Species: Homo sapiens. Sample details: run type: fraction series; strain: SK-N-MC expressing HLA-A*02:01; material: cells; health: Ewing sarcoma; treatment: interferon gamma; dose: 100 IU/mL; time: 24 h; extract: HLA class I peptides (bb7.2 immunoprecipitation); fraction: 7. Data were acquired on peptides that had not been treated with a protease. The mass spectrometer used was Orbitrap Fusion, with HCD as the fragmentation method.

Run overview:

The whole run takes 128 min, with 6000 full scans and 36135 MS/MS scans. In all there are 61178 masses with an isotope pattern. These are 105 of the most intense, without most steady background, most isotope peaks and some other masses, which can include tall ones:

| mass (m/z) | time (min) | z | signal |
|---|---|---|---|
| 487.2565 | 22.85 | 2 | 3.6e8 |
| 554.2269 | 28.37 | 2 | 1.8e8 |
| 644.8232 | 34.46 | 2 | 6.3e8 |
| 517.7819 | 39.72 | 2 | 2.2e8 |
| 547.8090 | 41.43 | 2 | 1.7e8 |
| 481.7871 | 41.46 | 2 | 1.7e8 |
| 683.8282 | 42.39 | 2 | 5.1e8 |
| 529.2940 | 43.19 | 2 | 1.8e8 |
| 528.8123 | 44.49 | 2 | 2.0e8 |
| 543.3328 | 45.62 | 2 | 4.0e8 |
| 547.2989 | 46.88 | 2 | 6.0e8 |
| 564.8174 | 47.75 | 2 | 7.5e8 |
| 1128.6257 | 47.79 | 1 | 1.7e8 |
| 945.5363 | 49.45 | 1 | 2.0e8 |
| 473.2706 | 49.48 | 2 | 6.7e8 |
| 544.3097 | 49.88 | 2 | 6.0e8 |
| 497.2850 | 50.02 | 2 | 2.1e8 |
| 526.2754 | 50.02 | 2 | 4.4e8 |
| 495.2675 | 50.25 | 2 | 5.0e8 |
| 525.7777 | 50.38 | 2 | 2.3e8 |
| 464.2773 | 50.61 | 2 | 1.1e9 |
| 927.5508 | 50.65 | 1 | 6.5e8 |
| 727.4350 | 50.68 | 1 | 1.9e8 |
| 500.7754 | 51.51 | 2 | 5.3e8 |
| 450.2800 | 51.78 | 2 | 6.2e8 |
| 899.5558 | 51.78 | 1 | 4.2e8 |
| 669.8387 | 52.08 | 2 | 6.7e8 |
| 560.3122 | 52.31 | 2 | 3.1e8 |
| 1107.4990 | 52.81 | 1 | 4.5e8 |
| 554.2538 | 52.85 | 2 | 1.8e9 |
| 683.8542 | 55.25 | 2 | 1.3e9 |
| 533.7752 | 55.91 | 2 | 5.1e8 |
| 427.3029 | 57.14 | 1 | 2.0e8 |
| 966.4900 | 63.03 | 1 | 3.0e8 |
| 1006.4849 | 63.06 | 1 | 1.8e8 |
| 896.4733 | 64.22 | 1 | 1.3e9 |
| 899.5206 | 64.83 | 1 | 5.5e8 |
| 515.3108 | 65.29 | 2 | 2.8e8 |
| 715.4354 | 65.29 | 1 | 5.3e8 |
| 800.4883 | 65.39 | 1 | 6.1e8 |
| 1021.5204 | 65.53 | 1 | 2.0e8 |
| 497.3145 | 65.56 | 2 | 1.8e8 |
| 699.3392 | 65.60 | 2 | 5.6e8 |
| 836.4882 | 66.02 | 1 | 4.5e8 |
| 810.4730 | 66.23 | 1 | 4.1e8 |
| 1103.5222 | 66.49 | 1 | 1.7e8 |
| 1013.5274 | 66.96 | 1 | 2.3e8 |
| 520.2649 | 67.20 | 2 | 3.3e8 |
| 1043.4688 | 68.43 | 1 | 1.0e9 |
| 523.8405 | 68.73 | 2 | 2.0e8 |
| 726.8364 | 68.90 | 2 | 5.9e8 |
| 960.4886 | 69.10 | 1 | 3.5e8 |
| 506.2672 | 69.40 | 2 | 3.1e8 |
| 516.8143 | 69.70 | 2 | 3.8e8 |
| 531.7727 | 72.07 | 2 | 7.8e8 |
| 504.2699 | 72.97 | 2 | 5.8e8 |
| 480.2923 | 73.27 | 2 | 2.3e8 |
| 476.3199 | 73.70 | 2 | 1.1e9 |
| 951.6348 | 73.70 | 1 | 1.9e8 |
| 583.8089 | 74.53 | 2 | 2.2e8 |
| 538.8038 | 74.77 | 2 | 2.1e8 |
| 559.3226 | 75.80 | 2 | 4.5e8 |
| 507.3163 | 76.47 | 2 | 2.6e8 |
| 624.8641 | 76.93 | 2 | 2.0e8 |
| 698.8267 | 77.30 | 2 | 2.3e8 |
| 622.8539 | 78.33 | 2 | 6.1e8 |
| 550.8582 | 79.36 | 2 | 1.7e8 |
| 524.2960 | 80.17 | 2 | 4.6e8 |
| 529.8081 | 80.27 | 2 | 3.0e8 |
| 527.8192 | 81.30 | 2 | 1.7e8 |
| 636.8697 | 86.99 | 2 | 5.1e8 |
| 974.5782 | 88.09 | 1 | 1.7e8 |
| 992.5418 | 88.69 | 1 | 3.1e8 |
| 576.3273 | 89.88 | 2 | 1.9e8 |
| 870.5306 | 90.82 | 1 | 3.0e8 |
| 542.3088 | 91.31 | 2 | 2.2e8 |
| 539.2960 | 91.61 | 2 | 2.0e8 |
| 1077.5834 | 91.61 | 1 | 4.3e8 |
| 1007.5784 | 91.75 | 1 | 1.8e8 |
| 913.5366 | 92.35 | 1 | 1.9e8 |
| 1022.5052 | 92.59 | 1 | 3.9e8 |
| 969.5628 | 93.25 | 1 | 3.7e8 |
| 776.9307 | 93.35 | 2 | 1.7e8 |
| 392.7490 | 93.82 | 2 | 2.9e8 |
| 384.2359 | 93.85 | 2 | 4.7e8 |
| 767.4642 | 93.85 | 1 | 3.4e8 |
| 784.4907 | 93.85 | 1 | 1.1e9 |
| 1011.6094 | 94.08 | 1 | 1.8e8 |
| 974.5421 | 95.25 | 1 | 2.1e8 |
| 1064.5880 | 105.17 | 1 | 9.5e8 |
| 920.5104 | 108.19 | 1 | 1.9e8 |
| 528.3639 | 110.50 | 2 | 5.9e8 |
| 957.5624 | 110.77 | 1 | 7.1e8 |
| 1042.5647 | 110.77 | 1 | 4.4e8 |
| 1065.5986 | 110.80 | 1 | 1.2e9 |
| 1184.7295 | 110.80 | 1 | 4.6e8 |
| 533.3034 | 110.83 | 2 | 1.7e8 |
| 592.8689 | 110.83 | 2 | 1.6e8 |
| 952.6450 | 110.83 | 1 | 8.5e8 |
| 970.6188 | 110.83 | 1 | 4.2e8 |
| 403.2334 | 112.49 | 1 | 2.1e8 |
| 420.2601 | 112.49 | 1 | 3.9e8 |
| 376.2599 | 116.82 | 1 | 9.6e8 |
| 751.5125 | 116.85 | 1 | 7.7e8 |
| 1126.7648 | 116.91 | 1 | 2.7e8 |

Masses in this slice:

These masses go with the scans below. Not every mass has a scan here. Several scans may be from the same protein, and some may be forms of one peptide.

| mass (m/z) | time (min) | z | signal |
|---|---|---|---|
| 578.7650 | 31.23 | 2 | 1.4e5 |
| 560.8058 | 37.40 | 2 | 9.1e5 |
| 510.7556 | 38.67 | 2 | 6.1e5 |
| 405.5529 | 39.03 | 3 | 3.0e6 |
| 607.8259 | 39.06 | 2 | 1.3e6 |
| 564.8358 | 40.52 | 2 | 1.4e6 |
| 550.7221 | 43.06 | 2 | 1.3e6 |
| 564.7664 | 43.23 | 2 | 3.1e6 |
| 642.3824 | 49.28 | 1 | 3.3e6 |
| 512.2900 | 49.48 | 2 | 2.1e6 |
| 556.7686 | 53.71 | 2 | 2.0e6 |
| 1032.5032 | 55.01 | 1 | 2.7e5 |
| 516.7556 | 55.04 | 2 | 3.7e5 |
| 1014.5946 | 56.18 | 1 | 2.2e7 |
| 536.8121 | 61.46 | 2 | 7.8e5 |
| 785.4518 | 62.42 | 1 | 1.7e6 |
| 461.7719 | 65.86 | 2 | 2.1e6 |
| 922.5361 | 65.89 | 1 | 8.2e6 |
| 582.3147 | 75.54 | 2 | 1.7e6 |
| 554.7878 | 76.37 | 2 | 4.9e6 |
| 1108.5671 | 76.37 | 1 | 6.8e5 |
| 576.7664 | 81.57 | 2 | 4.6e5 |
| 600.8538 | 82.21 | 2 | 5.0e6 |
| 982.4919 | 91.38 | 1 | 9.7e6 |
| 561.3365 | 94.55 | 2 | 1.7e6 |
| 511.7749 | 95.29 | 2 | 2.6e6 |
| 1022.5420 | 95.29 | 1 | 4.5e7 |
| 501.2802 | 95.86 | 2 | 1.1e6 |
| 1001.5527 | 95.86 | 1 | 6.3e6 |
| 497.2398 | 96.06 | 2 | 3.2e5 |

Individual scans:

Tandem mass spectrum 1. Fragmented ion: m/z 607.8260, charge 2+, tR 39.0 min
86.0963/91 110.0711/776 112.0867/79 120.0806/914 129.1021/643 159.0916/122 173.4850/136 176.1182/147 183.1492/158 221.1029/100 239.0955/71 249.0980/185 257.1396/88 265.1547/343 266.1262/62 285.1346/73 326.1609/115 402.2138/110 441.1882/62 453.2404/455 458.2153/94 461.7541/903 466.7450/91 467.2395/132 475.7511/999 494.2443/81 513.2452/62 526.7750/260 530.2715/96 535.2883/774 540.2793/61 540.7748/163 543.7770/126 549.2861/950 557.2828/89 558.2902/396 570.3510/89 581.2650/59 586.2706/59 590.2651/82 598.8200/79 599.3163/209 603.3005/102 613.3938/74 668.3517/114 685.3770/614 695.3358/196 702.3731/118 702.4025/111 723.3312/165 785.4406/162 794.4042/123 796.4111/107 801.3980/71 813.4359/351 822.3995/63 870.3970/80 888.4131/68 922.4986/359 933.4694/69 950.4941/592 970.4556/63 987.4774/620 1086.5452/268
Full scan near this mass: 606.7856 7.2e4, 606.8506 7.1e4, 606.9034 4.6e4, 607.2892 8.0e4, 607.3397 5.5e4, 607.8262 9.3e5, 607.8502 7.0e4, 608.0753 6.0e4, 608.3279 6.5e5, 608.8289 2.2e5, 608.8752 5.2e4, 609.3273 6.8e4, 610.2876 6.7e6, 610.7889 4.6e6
Peptide: KVWRDQHFV - near certain
From: Transferrin receptor protein 1 (TFRC, P02786)
Matched peaks:
265.1547	y2 +FV
402.2138	y3 +H
530.2715	y4 +Q
801.3980	y6 +RD
987.4774	y7 +W
494.2443	y7²⁺
1086.5452	y8 +V
543.7770	y8²⁺
570.3510	b4
685.3770	b5 +D
813.4359	b6 +Q
950.4941	b7 +H
475.7511	b7²⁺
549.2861	b8²⁺ +F
513.2452	y4-NH3
970.4556	y7-NH3
668.3517	b5-NH3
796.4111	b6-NH3
933.4694	b7-NH3
466.7450	b7-H2O²⁺
467.2395	b7-NH3²⁺
540.2793	b8-H2O²⁺
540.7748	b8-NH3²⁺
785.4406	a6
922.4986	a7
598.8200	p-H2O²⁺
599.3163	p-NH3²⁺
257.1396	int HF-CO
266.1262	int QH
285.1346	int HF
458.2153	int WRD
557.2828	int VWRD
586.2706	int WRDQ
110.0711	immonium H
112.0867	immonium R-NH3
120.0806	immonium F
159.0916	immonium W

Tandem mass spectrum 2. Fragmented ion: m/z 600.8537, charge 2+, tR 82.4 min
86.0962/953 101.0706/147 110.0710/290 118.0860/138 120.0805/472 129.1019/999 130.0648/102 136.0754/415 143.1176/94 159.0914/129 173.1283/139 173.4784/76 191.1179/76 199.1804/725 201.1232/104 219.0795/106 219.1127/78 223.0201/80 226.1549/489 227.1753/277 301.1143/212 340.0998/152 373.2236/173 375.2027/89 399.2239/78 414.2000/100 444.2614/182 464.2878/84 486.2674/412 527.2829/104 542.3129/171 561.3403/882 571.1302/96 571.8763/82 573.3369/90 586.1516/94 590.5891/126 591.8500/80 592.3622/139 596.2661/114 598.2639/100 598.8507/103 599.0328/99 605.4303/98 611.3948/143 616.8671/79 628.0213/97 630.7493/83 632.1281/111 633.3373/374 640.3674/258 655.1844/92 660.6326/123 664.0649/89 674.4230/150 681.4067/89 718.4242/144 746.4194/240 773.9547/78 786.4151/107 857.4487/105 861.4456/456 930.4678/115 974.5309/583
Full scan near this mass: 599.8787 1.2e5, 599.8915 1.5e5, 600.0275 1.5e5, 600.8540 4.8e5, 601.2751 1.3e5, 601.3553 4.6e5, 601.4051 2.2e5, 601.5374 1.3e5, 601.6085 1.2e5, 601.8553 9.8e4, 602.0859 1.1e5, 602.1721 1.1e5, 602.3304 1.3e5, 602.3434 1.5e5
Peptide: LLGDQIPKFAV - near certain
From: Proteasome subunit beta type-6 (PSMB6, P28072)
Matched peaks:
118.0860	y1 +V
464.2878	y4 +KFA
561.3403	y5 +P
674.4230	y6 +I
974.5309	y9 +GDQ
227.1753	b2 +LL
399.2239	b4 +GD
527.2829	b5 +Q
640.3674	b6 +I
542.3129	b10²⁺
199.1804	a2
591.8500	p-H2O²⁺
301.1143	int GDQ
373.2236	int PKF
414.2000	int LGDQ
444.2614	int PKFA
86.0962	immonium L/I
101.0706	immonium Q
120.0805	immonium F

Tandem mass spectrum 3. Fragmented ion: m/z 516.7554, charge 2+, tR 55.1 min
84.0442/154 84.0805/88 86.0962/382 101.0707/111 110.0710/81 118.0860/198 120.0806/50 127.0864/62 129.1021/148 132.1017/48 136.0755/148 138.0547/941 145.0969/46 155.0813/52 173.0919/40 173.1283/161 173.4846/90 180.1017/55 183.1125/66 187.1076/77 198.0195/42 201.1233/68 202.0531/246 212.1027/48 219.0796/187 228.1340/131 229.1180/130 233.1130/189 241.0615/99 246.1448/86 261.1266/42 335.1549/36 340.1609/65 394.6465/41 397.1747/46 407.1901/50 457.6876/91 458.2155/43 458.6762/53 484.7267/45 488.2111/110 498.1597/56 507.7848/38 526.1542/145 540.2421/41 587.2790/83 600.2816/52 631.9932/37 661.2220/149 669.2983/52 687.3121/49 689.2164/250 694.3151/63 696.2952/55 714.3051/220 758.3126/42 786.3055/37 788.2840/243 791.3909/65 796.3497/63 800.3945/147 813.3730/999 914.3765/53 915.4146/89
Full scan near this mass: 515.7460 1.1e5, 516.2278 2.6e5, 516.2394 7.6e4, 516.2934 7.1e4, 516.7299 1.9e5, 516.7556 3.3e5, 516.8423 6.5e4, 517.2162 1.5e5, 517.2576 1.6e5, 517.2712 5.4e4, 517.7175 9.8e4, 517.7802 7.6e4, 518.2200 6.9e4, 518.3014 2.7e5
Peptide: LM(ox)PNQSIDV - near certain
From: AP-2 complex subunit beta (AP2B1, P63010)
Matched peaks:
118.0860	y1 +V
233.1130	y2 +D
261.1266	b2 +LM(ox)
600.2816	b5 +PNQ
687.3121	b6 +S
800.3945	b7 +I
915.4146	b8 +D
669.2983	b6-H2O
84.0442	immonium Q-NH3
86.0962	immonium L/I
101.0707	immonium Q

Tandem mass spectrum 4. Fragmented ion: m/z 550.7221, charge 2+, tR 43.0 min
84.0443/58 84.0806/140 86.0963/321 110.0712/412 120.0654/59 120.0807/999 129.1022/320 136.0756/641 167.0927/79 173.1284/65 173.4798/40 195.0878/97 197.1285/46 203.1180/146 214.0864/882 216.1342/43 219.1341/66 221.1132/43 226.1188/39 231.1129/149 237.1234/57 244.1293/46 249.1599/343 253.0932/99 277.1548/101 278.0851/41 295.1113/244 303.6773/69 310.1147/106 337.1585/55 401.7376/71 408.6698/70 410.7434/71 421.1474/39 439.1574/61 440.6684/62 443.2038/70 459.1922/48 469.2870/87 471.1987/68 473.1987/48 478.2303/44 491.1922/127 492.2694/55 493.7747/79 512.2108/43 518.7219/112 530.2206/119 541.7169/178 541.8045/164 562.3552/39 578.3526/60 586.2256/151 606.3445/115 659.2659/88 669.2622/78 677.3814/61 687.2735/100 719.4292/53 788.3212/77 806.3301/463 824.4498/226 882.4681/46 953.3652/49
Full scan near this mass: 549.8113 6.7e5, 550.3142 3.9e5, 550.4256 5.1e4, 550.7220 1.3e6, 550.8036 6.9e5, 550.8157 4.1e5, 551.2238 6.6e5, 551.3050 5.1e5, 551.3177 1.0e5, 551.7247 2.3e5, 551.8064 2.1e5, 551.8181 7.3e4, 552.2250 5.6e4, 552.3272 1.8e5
Peptide: FM(ox)FEGHDTT - near certain
From: Cytochrome P450 4F11 (CYP4F11, Q9HBI6) (or a close relative)
Matched peaks:
120.0654	y1 +T
221.1132	y2 +T
473.1987	y4 +HD
530.2206	y5 +G
659.2659	y6 +E
806.3301	y7 +F
953.3652	y8 +M(ox)
295.1113	b2 +FM(ox)
440.6684	b7²⁺
491.1922	b8²⁺ +T
512.2108	y5-H2O
788.3212	y7-H2O
231.1129	b2-CH4SO
518.7219	p-CH4SO²⁺
541.7169	p-H2O²⁺
310.1147	int GHD
439.1574	int EGHD
471.1987	int FEGH
84.0443	immonium E-H2O
110.0712	immonium H
120.0807	immonium F
Likely interfering peptide: YLFDKSKTV, 2+, precursor 550.80. Ions: y2 219.1341, b2 277.1548, y5 562.3552, y6 677.3814, y7 824.4498, b7 882.4681

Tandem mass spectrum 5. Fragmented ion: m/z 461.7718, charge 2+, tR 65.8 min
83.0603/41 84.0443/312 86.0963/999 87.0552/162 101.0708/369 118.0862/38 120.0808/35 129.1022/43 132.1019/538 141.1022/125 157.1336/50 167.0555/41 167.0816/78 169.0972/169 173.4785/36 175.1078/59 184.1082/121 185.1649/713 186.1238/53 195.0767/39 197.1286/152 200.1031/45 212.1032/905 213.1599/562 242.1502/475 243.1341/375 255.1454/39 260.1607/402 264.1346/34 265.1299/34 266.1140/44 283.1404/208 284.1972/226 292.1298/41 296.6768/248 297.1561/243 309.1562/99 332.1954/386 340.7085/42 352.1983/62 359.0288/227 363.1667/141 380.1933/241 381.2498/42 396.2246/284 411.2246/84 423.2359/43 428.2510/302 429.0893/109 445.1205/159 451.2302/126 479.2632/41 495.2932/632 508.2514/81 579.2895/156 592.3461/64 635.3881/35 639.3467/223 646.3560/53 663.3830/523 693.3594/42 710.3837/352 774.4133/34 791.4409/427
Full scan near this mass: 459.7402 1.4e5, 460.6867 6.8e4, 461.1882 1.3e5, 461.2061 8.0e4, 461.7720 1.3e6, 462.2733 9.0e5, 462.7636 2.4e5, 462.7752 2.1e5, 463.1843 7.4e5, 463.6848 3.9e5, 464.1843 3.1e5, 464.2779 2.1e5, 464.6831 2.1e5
Peptide: VIAPNPAQL - near certain
From: Transcriptional repressor p66-beta (GATAD2B, Q8WXI9)
Matched peaks:
132.1019	y1 +L
260.1607	y2 +Q
428.2510	y4 +PA
639.3467	y6 +PN
710.3837	y7 +A
213.1599	b2 +VI
284.1972	b3 +A
381.2498	b4 +P
495.2932	b5 +N
592.3461	b6 +P
663.3830	b7 +A
791.4409	b8 +Q
242.1502	y2-H2O
243.1341	y2-NH3
411.2246	y4-NH3
693.3594	y7-NH3
646.3560	b7-NH3
774.4133	b8-NH3
185.1649	a2
635.3881	a7
141.1022	int AP-CO
169.0972	int AP
184.1082	int PN-CO
200.1031	int AQ
212.1032	int PN
283.1404	int APN
297.1561	int PAQ
309.1562	int PNP
380.1933	int APNP
396.2246	int IAPN
508.2514	int PNPAQ
84.0443	immonium Q-NH3
86.0963	immonium L/I
87.0552	immonium N
101.0708	immonium Q

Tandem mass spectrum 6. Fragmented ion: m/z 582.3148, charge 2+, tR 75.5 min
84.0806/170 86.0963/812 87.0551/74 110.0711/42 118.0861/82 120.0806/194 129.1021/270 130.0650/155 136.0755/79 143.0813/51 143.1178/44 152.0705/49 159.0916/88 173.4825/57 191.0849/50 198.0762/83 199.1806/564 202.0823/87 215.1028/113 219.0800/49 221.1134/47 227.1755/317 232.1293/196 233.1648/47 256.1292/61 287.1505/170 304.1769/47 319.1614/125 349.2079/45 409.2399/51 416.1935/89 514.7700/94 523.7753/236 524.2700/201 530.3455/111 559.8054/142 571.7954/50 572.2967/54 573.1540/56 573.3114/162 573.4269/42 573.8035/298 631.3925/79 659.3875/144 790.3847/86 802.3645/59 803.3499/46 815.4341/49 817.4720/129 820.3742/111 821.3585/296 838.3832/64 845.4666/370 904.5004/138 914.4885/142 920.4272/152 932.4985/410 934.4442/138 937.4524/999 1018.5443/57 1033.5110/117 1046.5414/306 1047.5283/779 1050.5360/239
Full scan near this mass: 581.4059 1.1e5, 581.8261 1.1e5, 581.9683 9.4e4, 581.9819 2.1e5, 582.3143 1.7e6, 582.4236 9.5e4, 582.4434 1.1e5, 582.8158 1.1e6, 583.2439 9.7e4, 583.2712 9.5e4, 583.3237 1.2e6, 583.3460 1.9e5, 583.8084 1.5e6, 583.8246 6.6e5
Peptide: ILFREWSNV - near certain
From: Magnesium transporter NIPA1 (NIPA1, Q7RTP0)
Matched peaks:
118.0861	y1 +V
232.1293	y2 +N
319.1614	y3 +S
790.3847	y6 +REW
937.4524	y7 +F
1050.5360	y8 +L
227.1755	b2 +IL
530.3455	b4 +FR
659.3875	b5 +E
845.4666	b6 +W
932.4985	b7 +S
1046.5414	b8 +N
523.7753	b8²⁺
215.1028	y2-NH3
920.4272	y7-NH3
1033.5110	y8-NH3
914.4885	b7-H2O
514.7700	b8-H2O²⁺
199.1806	a2
631.3925	a5
817.4720	a6
904.5004	a7
1018.5443	a8
573.3114	p-H2O²⁺
573.8035	p-NH3²⁺
202.0823	int SN
304.1769	int FR
86.0963	immonium L/I
87.0551	immonium N
120.0806	immonium F
159.0916	immonium W

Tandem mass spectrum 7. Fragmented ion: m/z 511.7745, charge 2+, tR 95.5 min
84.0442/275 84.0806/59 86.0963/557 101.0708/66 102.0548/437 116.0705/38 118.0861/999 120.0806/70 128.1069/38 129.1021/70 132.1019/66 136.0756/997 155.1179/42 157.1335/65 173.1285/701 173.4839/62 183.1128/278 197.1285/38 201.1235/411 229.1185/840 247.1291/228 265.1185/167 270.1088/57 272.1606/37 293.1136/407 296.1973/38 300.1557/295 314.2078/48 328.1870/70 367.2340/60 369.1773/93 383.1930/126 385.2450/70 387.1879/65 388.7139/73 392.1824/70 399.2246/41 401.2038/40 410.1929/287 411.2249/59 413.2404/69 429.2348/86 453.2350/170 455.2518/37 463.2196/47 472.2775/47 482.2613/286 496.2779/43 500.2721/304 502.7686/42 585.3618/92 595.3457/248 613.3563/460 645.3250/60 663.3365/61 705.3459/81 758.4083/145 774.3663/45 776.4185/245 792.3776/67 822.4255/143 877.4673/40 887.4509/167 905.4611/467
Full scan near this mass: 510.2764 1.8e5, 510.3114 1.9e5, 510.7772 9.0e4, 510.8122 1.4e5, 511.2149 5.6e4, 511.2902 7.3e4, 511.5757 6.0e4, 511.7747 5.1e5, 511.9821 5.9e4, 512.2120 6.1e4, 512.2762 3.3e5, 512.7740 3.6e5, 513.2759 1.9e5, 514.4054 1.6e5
Peptide: TVLDAIYEV - near certain
From: Tigger transposable element-derived protein 2 (TIGD2, Q4W5G0)
Matched peaks:
118.0861	y1 +V
247.1291	y2 +E
410.1929	y3 +Y
822.4255	y7
201.1235	b2 +TV
314.2078	b3 +L
429.2348	b4 +D
500.2721	b5 +A
613.3563	b6 +I
776.4185	b7 +Y
905.4611	b8 +E
229.1185	y2-H2O
392.1824	y3-H2O
183.1128	b2-H2O
296.1973	b3-H2O
411.2249	b4-H2O
482.2613	b5-H2O
595.3457	b6-H2O
758.4083	b7-H2O
887.4509	b8-H2O
173.1285	a2
472.2775	a5
585.3618	a6
877.4673	a8
502.7686	p-H2O²⁺
265.1185	int YE-CO
293.1136	int YE
300.1557	int LDA
328.1870	int VLD
399.2246	int VLDA
413.2404	int LDAI
463.2196	int DAIY
84.0442	immonium E-H2O
86.0963	immonium L/I
102.0548	immonium E
136.0756	immonium Y

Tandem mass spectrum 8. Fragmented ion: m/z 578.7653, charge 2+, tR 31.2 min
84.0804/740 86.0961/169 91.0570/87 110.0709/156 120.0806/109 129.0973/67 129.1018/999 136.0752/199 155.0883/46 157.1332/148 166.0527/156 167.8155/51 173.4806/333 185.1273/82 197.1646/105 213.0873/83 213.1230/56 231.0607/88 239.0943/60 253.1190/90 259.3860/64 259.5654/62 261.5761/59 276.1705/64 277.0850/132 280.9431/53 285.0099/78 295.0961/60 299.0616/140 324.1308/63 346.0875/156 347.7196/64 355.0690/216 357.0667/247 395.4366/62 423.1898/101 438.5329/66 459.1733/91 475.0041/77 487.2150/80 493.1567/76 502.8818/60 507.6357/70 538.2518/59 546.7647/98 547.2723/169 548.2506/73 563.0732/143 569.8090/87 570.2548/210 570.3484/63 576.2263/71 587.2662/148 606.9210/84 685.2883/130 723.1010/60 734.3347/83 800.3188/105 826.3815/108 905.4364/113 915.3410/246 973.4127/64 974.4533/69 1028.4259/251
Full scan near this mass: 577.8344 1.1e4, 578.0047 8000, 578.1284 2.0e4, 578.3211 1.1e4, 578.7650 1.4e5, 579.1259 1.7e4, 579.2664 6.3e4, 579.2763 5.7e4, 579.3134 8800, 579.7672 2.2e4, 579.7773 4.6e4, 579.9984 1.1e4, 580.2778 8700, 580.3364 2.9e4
Peptide: KLDDDFKEM(ox) - near certain
From: Endophilin-A2 (SH3GL1, Q99961) (or a close relative)
Matched peaks:
166.0527	y1 +M(ox)
295.0961	y2 +E
423.1898	y3 +K
570.2548	y4 +F
685.2883	y5 +D
800.3188	y6 +D
915.3410	y7 +D
1028.4259	y8 +L
587.2662	b5
734.3347	b6 +F
277.0850	y2-H2O
974.4533	b8-NH3
546.7647	p-CH4SO²⁺
346.0875	int DDD
459.1733	int LDDD
493.1567	int DDDF
84.0804	immonium K-NH3
86.0961	immonium L/I
120.0806	immonium F

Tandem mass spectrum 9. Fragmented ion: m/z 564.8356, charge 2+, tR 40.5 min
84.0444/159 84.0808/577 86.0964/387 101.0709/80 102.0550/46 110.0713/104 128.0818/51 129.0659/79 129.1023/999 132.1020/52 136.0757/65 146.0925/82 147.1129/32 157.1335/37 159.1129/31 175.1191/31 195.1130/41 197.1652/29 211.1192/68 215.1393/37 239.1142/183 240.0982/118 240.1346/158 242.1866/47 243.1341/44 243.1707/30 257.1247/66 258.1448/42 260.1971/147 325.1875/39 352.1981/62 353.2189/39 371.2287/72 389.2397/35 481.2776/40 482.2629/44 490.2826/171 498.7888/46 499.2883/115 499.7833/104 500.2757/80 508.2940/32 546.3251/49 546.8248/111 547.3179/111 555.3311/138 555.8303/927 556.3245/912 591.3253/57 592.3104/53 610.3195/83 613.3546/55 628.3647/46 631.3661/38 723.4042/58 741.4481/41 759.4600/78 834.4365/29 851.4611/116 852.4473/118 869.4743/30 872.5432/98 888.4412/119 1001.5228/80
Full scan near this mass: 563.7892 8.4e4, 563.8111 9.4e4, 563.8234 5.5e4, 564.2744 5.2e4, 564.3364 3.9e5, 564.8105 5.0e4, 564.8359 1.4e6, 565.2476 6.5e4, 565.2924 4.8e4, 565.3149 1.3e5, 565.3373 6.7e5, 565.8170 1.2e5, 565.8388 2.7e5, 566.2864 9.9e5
Peptide: QQIKELEKL - near certain
From: WW domain-containing adapter protein with coiled-coil (WAC, Q9BTA9)
Matched peaks:
132.1020	y1 +L
260.1971	y2 +K
389.2397	y3 +E
631.3661	y5 +EL
759.4600	y6 +K
872.5432	y7 +I
257.1247	b2 +QQ
869.4743	b7
499.2883	b8²⁺ +K
242.1866	y2-H2O
243.1707	y2-NH3
371.2287	y3-H2O
613.3546	y5-H2O
741.4481	y6-H2O
239.1142	b2-H2O
240.0982	b2-NH3
352.1981	b3-H2O
481.2776	b4-NH3
610.3195	b5-NH3
723.4042	b6-NH3
851.4611	b7-H2O
852.4473	b7-NH3
490.2826	b8-H2O²⁺
101.0709	a1
555.8303	p-H2O²⁺
556.3245	p-NH3²⁺
215.1393	int EL-CO
240.1346	int KE-H2O
243.1341	int EL
258.1448	int KE
500.2757	int KELE
84.0444	immonium E-H2O
84.0808	immonium K-NH3
86.0964	immonium L/I
102.0550	immonium E

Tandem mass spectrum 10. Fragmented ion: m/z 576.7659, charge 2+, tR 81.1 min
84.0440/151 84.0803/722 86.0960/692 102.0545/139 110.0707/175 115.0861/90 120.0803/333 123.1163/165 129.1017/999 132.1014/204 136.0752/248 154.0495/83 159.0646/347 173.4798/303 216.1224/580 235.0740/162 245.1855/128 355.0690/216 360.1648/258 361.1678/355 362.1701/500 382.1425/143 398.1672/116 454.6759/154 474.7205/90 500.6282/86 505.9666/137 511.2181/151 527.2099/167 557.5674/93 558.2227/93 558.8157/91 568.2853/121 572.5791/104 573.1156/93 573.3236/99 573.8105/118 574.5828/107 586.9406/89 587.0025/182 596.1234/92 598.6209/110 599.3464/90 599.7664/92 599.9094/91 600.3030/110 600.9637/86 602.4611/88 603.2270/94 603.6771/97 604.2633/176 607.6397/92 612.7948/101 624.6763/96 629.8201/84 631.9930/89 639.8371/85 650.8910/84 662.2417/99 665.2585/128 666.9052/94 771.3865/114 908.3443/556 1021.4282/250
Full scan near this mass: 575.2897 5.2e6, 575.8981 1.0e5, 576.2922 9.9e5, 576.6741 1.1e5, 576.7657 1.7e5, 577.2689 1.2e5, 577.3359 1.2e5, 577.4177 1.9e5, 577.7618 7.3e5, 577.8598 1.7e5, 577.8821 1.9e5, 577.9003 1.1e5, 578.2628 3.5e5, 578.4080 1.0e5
Peptide: SM(ox)FPGENELI - very likely
From: RWD domain-containing protein 2B (RWDD2B, P57060)
Matched peaks:
132.1014	y1 +I
245.1855	y2 +L
771.3865	y7
235.0740	b2 +SM(ox)
382.1425	b3 +F
665.2585	b6 +PGE
908.3443	b8 +NE
1021.4282	b9 +L
398.1672	int PGEN
527.2099	int PGENE
84.0440	immonium E-H2O
86.0960	immonium L/I
102.0545	immonium E
120.0803	immonium F

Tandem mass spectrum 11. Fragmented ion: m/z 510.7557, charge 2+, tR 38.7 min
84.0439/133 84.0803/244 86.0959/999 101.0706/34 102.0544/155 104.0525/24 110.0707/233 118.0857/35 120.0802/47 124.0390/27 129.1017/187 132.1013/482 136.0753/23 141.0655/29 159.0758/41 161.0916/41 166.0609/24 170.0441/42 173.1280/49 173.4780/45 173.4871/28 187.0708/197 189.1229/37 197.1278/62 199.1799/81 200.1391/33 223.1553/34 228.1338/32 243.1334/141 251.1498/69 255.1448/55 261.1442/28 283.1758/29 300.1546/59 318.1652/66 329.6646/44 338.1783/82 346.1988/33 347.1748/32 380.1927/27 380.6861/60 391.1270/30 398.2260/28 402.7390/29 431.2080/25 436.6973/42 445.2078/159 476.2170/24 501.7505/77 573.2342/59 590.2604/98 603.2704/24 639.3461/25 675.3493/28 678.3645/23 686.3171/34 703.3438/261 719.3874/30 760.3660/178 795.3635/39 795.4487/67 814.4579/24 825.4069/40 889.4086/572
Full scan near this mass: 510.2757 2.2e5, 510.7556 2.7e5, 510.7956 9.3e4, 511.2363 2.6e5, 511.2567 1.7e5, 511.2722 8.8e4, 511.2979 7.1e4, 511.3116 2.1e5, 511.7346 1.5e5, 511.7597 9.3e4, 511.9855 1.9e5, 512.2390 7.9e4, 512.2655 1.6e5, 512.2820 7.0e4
Peptide: KAM(ox)ENIGEL - near certain
From: Probable ATP-dependent RNA helicase DDX46 (DDX46, Q7L014)
Matched peaks:
132.1013	y1 +L
261.1442	y2 +E
318.1652	y3 +G
200.1391	b2 +KA
347.1748	b3 +M(ox)
476.2170	b4 +E
590.2604	b5 +N
703.3438	b6 +I
760.3660	b7 +G
380.6861	b7²⁺
889.4086	b8 +E
445.2078	b8²⁺
243.1334	y2-H2O
300.1546	y3-H2O
283.1758	b3-CH4SO
573.2342	b5-NH3
639.3461	b6-CH4SO
686.3171	b6-NH3
825.4069	b8-CH4SO
436.6973	b8-NH3²⁺
675.3493	a6
501.7505	p-H2O²⁺
159.0758	int GE-CO
187.0708	int GE
228.1338	int NI
391.1270	int M(ox)EN
84.0439	immonium E-H2O
84.0803	immonium K-NH3
86.0959	immonium L/I
102.0544	immonium E
104.0525	immonium M

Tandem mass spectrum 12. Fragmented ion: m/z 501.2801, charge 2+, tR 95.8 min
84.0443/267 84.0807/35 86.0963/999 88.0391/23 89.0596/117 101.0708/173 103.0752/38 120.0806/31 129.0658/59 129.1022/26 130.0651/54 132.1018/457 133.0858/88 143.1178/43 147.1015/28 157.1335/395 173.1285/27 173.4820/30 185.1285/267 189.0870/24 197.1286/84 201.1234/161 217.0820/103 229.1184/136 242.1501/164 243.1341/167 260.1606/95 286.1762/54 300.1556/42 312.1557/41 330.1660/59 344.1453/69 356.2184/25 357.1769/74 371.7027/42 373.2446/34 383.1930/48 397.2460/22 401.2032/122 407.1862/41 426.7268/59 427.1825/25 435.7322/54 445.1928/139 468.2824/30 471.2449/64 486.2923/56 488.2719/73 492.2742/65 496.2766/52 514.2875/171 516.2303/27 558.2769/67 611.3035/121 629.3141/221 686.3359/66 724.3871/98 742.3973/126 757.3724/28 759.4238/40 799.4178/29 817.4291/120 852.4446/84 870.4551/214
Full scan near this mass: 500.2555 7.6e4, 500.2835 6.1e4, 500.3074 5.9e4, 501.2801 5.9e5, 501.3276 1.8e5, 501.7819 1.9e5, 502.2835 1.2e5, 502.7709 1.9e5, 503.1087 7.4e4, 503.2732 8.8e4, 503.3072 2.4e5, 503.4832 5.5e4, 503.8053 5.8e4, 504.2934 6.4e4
Peptide: ALTDIDLQL - near certain
From: Chondroitin sulfate proteoglycan 4 (CSPG4, Q6UVK1)
Matched peaks:
132.1018	y1 +L
260.1606	y2 +Q
373.2446	y3 +L
488.2719	y4 +D
817.4291	y7 +TDI
185.1285	b2 +AL
286.1762	b3 +T
401.2032	b4 +D
514.2875	b5 +I
629.3141	b6 +D
742.3973	b7 +L
870.4551	b8 +Q
242.1501	y2-H2O
243.1341	y2-NH3
356.2184	y3-NH3
471.2449	y4-NH3
799.4178	y7-H2O
383.1930	b4-H2O
496.2766	b5-H2O
611.3035	b6-H2O
724.3871	b7-H2O
852.4446	b8-H2O
157.1335	a2
486.2923	a5
492.2742	p-H2O²⁺
189.0870	int TD-CO
201.1234	int DI-CO
217.0820	int TD
229.1184	int DI
312.1557	int LTD-H2O
330.1660	int LTD
344.1453	int DID
357.1769	int DLQ
445.1928	int TDID
84.0443	immonium Q-NH3
86.0963	immonium L/I
88.0391	immonium D
101.0708	immonium Q

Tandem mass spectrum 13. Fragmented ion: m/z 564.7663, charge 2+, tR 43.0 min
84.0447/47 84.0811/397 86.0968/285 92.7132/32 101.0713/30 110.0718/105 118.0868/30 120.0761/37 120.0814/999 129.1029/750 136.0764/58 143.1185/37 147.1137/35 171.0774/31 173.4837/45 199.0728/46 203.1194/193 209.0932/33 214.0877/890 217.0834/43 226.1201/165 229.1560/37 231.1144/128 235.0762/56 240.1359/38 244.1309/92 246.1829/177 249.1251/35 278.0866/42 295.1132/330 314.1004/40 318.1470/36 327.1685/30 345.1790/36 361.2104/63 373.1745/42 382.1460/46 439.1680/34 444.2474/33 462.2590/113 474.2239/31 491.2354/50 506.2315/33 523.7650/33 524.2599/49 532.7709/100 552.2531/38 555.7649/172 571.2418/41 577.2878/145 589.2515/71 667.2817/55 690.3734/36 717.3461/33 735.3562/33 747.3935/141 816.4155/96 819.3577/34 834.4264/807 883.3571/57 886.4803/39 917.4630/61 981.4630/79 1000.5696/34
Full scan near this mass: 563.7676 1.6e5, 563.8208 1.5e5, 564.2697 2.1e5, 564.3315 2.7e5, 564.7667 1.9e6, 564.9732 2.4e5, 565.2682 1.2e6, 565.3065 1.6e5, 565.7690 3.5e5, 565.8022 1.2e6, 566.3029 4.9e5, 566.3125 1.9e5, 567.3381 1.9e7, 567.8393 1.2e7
Peptide: FM(ox)SGIDTDKV - near certain
From: Vacuolar protein sorting-associated protein 33A (VPS33A, Q96AX1)
Matched peaks:
118.0868	y1 +V
246.1829	y2 +K
361.2104	y3 +D
462.2590	y4 +T
577.2878	y5 +D
690.3734	y6 +I
747.3935	y7 +G
834.4264	y8 +S
981.4630	y9 +M(ox)
491.2354	y9²⁺
295.1132	b2 +FM(ox)
382.1460	b3 +S
439.1680	b4 +G
552.2531	b5 +I
667.2817	b6 +D
883.3571	b8 +TD
506.2315	b9²⁺ +K
229.1560	y2-NH3
444.2474	y4-H2O
816.4155	y8-H2O
917.4630	y9-CH4SO
231.1144	b2-CH4SO
318.1470	b3-CH4SO
819.3577	b8-CH4SO
524.2599	a5
532.7709	p-CH4SO²⁺
555.7649	p-H2O²⁺
199.0728	int DT-H2O
217.0834	int DT
235.0762	int M(ox)S
244.1309	int DK
327.1685	int TDK-H2O
345.1790	int TDK
373.1745	int SGID
84.0811	immonium K-NH3
86.0968	immonium L/I
120.0814	immonium F

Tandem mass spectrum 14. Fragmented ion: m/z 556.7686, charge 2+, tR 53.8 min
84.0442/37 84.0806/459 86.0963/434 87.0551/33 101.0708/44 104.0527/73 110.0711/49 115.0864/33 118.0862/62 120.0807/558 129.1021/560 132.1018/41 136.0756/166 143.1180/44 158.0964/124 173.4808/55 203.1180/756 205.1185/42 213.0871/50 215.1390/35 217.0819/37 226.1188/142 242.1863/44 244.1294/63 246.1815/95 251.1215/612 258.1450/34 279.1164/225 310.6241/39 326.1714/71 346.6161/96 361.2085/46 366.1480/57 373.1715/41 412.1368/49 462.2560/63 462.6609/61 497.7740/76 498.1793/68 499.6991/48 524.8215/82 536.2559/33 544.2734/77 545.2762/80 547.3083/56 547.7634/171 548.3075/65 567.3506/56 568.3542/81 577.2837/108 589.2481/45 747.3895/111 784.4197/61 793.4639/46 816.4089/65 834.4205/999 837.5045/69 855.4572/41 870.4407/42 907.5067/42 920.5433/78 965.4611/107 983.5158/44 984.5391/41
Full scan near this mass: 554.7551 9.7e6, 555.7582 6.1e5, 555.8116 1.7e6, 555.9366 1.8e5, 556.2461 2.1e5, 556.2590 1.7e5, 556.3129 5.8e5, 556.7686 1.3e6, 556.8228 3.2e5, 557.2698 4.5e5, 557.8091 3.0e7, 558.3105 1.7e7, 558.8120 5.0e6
Compared with scan 13, the neutral mass is about 16.00 Da lighter. Recurring here: scan 13's y1, y2, y3, y4, y5, y7 and y8. Moved by the same mass: that scan's b2 to 279.1164, b3 to 366.1480, b5 to 536.2559, y9 to 965.4611.
Peptide: FMSGIDTDKV - near certain
From: Vacuolar protein sorting-associated protein 33A (VPS33A, Q96AX1)
Matched peaks:
118.0862	y1 +V
246.1815	y2 +K
361.2085	y3 +D
462.2560	y4 +T
577.2837	y5 +D
747.3895	y7 +GI
834.4205	y8 +S
965.4611	y9 +M
279.1164	b2 +FM
366.1480	b3 +S
536.2559	b5 +GI
816.4089	y8-H2O
251.1215	a2
547.7634	p-H2O²⁺
217.0819	int DT
244.1294	int DK
258.1450	int SGI
373.1715	int SGID
84.0806	immonium K-NH3
86.0963	immonium L/I
104.0527	immonium M
120.0807	immonium F

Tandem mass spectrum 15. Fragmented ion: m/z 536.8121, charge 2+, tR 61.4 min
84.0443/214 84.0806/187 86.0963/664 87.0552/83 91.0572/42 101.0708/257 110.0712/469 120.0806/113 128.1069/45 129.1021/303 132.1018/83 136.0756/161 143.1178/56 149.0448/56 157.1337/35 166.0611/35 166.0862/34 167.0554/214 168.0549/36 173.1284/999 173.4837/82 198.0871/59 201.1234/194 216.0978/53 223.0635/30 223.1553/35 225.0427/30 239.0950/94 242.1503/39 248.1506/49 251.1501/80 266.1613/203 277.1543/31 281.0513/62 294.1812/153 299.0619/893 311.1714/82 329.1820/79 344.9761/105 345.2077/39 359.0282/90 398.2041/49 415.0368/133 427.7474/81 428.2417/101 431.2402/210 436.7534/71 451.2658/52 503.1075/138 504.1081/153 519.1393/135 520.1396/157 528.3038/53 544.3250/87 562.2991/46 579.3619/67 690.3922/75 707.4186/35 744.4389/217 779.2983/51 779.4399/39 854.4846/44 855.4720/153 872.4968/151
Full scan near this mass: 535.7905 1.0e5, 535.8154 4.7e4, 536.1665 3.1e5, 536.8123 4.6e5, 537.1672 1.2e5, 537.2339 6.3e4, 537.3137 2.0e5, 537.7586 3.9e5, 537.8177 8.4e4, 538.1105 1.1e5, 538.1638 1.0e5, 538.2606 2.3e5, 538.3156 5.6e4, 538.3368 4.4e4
Peptide: SLQSIIHKF - near certain
From: WW domain-containing adapter protein with coiled-coil (WAC, Q9BTA9)
Matched peaks:
166.0862	y1 +F
294.1812	y2 +K
431.2402	y3 +H
544.3250	y4 +I
744.4389	y6 +SI
872.4968	y7 +Q
436.7534	y7²⁺
201.1234	b2 +SL
329.1820	b3 +Q
779.4399	b7
277.1543	y2-NH3
854.4846	y7-H2O
855.4720	y7-NH3
427.7474	y7-H2O²⁺
428.2417	y7-NH3²⁺
311.1714	b3-H2O
398.2041	b4-H2O
173.1284	a2
198.0871	int QS-H2O
216.0978	int QS
223.1553	int IH-CO
242.1503	int LQ
251.1501	int IH
266.1613	int HK
451.2658	int SIIH
84.0443	immonium Q-NH3
84.0806	immonium K-NH3
86.0963	immonium L/I
101.0708	immonium Q
110.0712	immonium H
120.0806	immonium F

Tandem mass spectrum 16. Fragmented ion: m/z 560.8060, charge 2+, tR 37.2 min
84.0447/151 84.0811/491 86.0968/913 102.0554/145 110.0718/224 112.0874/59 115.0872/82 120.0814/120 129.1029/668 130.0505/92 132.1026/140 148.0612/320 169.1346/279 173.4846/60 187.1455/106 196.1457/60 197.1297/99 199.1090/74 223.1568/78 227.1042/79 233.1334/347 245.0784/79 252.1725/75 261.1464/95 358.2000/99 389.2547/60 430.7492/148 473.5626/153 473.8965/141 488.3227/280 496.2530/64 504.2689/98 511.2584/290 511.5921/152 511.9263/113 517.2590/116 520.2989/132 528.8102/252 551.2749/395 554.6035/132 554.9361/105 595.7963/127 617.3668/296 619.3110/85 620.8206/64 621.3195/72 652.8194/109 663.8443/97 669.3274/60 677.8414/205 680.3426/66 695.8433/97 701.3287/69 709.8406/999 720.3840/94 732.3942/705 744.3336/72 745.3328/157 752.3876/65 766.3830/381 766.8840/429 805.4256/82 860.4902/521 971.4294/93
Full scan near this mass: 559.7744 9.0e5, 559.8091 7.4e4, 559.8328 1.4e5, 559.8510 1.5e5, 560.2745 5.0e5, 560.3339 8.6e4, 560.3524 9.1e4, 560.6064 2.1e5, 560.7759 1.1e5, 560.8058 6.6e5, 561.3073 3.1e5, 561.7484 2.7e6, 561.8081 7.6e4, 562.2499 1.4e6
Peptide: M(ox)LKDEVRTL - near certain
From: Protein arginine N-methyltransferase 1 (PRMT1, Q99873) (or a close relative)
Matched peaks:
132.1026	y1 +L
389.2547	y3 +RT
488.3227	y4 +V
617.3668	y5 +E
732.3942	y6 +D
860.4902	y7 +K
430.7492	y7²⁺
197.1297	b2-CH4SO
233.1334	a2
528.8102	p-CH4SO²⁺
84.0447	immonium E-H2O
84.0811	immonium K-NH3
86.0968	immonium L/I
102.0554	immonium E
112.0874	immonium R-NH3

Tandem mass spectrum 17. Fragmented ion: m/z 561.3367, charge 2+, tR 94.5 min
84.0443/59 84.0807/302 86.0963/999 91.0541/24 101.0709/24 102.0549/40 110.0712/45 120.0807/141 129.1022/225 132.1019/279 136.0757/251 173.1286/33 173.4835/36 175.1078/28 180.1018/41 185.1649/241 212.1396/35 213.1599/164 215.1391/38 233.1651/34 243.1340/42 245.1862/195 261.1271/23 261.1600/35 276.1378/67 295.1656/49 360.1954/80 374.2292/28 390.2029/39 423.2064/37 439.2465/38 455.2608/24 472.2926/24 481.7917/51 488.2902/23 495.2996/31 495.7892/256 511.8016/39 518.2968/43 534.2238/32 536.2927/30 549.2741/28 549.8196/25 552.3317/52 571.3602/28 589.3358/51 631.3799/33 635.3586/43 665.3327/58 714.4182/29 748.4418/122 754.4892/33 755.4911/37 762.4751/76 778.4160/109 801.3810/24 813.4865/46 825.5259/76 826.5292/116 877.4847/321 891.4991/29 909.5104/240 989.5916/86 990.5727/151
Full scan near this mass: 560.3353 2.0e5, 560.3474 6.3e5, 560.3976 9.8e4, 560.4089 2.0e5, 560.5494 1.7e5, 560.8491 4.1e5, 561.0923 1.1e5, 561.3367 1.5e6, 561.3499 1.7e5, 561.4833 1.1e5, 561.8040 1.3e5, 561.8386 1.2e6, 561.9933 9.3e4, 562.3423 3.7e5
Peptide: VLM(ox)KFLELL - near certain
From: AP-2 complex subunit beta (AP2B1, P63010)
Matched peaks:
132.1019	y1 +L
245.1862	y2 +L
374.2292	y3 +E
762.4751	y6 +KFL
909.5104	y7 +M(ox)
455.2608	y7²⁺
511.8016	y8²⁺ +L
213.1599	b2 +VL
360.1954	b3 +M(ox)
488.2902	b4 +K
635.3586	b5 +F
748.4418	b6 +L
877.4847	b7 +E
439.2465	b7²⁺
990.5727	b8 +L
495.7892	b8²⁺
891.4991	y7-H2O
571.3602	b5-CH4SO
813.4865	b7-CH4SO
185.1649	a2
552.3317	p-H2O²⁺
215.1391	int LE-CO
233.1651	int FL-CO
243.1340	int LE
261.1271	int LM(ox)
261.1600	int FL
276.1378	int M(ox)K
390.2029	int FLE
423.2064	int M(ox)KF
518.2968	int KFLE
536.2927	int LM(ox)KF
84.0443	immonium E-H2O
84.0807	immonium K-NH3
86.0963	immonium L/I
102.0549	immonium E
120.0807	immonium F

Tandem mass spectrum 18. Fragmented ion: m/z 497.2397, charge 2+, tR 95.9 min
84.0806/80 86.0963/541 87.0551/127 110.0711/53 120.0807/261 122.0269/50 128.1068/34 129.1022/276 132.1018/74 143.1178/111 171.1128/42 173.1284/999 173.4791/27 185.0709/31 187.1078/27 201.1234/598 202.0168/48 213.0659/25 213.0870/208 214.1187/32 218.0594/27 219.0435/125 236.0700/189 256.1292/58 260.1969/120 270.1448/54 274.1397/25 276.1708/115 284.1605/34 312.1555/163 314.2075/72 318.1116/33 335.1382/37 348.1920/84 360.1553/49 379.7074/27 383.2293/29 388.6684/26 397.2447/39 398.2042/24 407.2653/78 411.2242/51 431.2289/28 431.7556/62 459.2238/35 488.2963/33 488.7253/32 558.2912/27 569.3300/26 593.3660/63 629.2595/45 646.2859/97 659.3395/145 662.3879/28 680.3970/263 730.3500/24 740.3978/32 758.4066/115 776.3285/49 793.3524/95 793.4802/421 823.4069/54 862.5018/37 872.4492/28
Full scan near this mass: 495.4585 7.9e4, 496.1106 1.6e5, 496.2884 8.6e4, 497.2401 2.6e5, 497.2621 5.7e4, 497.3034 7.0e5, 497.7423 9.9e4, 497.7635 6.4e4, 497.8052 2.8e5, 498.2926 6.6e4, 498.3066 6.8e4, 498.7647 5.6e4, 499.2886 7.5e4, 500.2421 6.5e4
Peptide: SLFPDVVNC - near certain
From: AP-2 complex subunit beta (AP2B1, P63010)
Matched peaks:
122.0269	y1 +C
236.0700	y2 +N
335.1382	y3 +V
646.2859	y6 +PDV
793.3524	y7 +F
201.1234	b2 +SL
348.1920	b3 +F
659.3395	b6 +PDV
758.4066	b7 +V
872.4492	b8 +N
218.0594	y2-H2O
219.0435	y2-NH3
318.1116	y3-NH3
629.2595	y6-NH3
776.3285	y7-NH3
740.3978	b7-H2O
173.1284	a2
488.7253	p-NH3²⁺
213.0870	int PD
214.1187	int VN
312.1555	int PDV
360.1553	int FPD
411.2242	int PDVV
459.2238	int FPDV
86.0963	immonium L/I
87.0551	immonium N
120.0807	immonium F
Likely interfering peptide: SLLSSVFKL, 2+, precursor 497.30. Ions: y1 132.1018, y2 260.1969, b3 314.2075, y3 407.2653, y5 593.3660, y6 680.3970, y7 793.4802, b8 862.5018

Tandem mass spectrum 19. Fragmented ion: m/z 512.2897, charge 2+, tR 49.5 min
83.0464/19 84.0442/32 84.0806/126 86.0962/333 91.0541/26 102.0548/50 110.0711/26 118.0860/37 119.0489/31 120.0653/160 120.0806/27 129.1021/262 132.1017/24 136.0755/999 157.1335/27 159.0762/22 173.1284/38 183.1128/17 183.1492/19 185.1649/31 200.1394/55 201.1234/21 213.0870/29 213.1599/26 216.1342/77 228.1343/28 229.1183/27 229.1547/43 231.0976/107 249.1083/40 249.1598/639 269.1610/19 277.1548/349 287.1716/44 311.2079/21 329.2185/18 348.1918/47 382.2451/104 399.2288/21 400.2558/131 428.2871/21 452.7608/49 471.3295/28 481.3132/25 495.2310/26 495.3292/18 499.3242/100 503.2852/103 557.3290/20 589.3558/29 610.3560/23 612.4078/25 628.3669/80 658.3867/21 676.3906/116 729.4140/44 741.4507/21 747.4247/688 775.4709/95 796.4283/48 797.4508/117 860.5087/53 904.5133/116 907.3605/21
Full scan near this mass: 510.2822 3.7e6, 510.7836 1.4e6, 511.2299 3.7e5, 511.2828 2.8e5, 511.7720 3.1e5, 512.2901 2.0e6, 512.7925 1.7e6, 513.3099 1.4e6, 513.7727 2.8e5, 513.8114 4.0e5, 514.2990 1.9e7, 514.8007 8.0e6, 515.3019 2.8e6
Peptide: YLASKLVET - near certain
From: Transmembrane protein 135 (TMEM135, Q86UB9)
Matched peaks:
120.0653	y1 +T
249.1083	y2 +E
589.3558	y5 +KLV
747.4247	y7 +AS
860.5087	y8 +L
277.1548	b2 +YL
348.1918	b3 +A
775.4709	b7
904.5133	b8 +E
452.7608	b8²⁺
102.0548	y1-H2O
231.0976	y2-H2O
729.4140	y7-H2O
658.3867	b6-H2O
249.1598	a2
503.2852	p-H2O²⁺
159.0762	int AS
185.1649	int LV-CO
201.1234	int VE-CO
213.1599	int LV
216.1342	int SK
229.1183	int VE
269.1610	int ASK-H2O
287.1716	int ASK
311.2079	int SKL-H2O
329.2185	int SKL
400.2558	int LASK
428.2871	int SKLV
84.0442	immonium E-H2O
84.0806	immonium K-NH3
86.0962	immonium L/I
136.0755	immonium Y

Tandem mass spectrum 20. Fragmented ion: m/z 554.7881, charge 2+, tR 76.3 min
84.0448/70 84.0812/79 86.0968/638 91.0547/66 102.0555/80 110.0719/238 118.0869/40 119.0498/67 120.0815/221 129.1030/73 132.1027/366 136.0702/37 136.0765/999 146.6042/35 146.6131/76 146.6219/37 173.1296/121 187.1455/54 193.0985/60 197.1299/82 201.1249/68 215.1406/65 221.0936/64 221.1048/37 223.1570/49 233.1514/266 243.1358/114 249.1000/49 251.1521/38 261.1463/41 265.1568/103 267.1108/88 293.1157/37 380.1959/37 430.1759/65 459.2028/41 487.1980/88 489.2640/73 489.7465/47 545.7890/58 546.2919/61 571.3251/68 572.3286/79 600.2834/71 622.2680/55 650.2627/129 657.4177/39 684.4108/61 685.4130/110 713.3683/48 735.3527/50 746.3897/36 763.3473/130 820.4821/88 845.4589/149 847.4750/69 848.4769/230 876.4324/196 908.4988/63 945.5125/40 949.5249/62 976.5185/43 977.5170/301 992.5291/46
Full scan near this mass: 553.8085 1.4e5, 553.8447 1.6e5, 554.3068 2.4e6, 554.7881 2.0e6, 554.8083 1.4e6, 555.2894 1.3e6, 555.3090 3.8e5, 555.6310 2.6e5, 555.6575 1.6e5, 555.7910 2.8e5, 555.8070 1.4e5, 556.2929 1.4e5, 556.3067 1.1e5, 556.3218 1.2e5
Peptide: YGYEHILTL - near certain
From: Vacuolar protein sorting-associated protein 33A (VPS33A, Q96AX1)
Matched peaks:
132.1027	y1 +L
233.1514	y2 +T
945.5125	y8
221.0936	b2 +YG
650.2627	b5 +YEH
763.3473	b6 +I
876.4324	b7 +L
215.1406	y2-H2O
193.0985	a2
622.2680	a5
735.3527	a6
545.7890	p-H2O²⁺
223.1570	int HI-CO
249.1000	int EH-H2O
251.1521	int HI
267.1108	int EH
293.1157	int YE
380.1959	int EHI
430.1759	int YEH
487.1980	int GYEH
84.0448	immonium E-H2O
86.0968	immonium L/I
102.0555	immonium E
110.0719	immonium H
136.0765	immonium Y
546.2919	p-H2O²⁺ isotope
Likely interfering peptide: SLVRDLYEI, 2+, precursor 554.31. Ions: b2 201.1249, y2 261.1463, b5 571.3251, b6 684.4108, b7 847.4750, b8 976.5185

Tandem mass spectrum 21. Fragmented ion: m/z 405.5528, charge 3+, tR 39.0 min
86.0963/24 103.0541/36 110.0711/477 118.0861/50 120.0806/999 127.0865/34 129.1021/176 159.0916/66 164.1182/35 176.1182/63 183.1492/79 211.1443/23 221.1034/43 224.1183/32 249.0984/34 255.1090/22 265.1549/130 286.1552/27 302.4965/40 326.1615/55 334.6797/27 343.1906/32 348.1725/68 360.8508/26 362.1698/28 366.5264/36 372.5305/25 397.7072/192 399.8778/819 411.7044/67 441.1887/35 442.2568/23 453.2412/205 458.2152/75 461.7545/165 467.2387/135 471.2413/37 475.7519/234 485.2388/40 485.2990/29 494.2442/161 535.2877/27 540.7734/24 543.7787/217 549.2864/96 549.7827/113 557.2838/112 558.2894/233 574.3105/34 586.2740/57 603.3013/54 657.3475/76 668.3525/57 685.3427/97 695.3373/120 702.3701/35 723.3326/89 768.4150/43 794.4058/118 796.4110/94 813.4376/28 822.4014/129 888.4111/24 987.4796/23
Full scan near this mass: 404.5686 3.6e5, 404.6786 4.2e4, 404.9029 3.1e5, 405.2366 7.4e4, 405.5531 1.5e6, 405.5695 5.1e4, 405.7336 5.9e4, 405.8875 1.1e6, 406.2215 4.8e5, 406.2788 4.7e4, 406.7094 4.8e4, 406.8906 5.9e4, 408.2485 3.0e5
The same neutral mass as scan 1, in a different charge state and at about the same time. The peaks in common include scan 1's b6, b7²⁺, b8²⁺, y2, y7, y7²⁺ and y8²⁺.
Peptide: KVWRDQHFV - near certain
From: Transferrin receptor protein 1 (TFRC, P02786)
Matched peaks:
118.0861	y1 +V
265.1549	y2 +F
987.4796	y7
494.2442	y7²⁺
543.7787	y8²⁺ +V
343.1906	b5²⁺
813.4376	b6 +Q
475.7519	b7²⁺ +H
549.2864	b8²⁺ +F
485.2388	y7-H2O²⁺
211.1443	b2-NH3
668.3525	b5-NH3
334.6797	b5-NH3²⁺
796.4110	b6-NH3
467.2387	b7-NH3²⁺
540.7734	b8-NH3²⁺
399.8778	p-NH3³⁺
286.1552	int VW
442.2568	int VWR
458.2152	int WRD
557.2838	int VWRD
586.2740	int WRDQ
110.0711	immonium H
120.0806	immonium F
159.0916	immonium W

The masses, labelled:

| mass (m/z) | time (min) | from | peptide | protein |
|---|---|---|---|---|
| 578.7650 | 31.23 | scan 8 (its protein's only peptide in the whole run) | KLDDDFKEM(ox) | SH3GL1 (or a close relative) (rests on one peptide) |
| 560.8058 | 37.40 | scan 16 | M(ox)LKDEVRTL | PRMT1 (or a close relative) |
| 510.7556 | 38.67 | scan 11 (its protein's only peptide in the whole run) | KAM(ox)ENIGEL | DDX46 (rests on one peptide) |
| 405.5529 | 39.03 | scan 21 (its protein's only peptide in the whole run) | KVWRDQHFV | TFRC (rests on one peptide) |
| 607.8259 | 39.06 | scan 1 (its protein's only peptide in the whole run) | KVWRDQHFV | TFRC (rests on one peptide) |
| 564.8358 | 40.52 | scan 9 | QQIKELEKL | WAC |
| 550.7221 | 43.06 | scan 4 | FM(ox)FEGHDTT | CYP4F11 (or a close relative) |
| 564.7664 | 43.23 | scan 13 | FM(ox)SGIDTDKV | VPS33A |
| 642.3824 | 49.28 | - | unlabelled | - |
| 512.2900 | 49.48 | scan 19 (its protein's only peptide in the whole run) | YLASKLVET | TMEM135 (rests on one peptide) |
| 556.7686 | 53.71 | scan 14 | FMSGIDTDKV | VPS33A |
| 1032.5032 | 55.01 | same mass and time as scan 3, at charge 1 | LM(ox)PNQSIDV | AP2B1 |
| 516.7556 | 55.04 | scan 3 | LM(ox)PNQSIDV | AP2B1 |
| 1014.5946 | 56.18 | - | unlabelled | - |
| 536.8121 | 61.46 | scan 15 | SLQSIIHKF | WAC |
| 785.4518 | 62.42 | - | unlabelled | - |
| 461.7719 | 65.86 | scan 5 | VIAPNPAQL | GATAD2B |
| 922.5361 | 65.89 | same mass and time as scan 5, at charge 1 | VIAPNPAQL | GATAD2B |
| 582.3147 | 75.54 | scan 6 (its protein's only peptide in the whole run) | ILFREWSNV | NIPA1 (rests on one peptide) |
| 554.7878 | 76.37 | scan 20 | YGYEHILTL | VPS33A |
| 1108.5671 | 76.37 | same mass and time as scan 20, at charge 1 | YGYEHILTL | VPS33A |
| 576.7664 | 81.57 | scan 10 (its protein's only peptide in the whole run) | SM(ox)FPGENELI | RWDD2B (rests on one peptide) |
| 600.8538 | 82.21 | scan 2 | LLGDQIPKFAV | PSMB6 |
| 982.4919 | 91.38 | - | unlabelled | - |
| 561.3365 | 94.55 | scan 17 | VLM(ox)KFLELL | AP2B1 |
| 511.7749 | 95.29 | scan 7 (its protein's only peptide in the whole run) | TVLDAIYEV | TIGD2 (rests on one peptide) |
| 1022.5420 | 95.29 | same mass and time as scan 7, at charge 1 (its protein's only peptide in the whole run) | TVLDAIYEV | TIGD2 (rests on one peptide) |
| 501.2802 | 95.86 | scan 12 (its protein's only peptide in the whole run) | ALTDIDLQL | CSPG4 (rests on one peptide) |
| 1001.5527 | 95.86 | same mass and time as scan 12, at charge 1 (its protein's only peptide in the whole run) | ALTDIDLQL | CSPG4 (rests on one peptide) |
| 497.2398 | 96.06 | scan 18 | SLFPDVVNC | AP2B1 |

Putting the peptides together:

- Scans 3, 17 and 18: 3 peptides of AP-2 complex subunit beta (AP2B1, P63010). These scans cover residues 49-57, 262-270 and 776-784 of its 937 residues.
- Scans 9 and 15: 2 peptides of WW domain-containing adapter protein with coiled-coil (WAC, Q9BTA9). These scans cover residues 398-406 and 631-639 of its 647 residues.
- Scans 13, 14 and 20: 2 peptides of Vacuolar protein sorting-associated protein 33A (VPS33A, Q96AX1). These scans cover residues 380-389 and 436-444 of its 596 residues.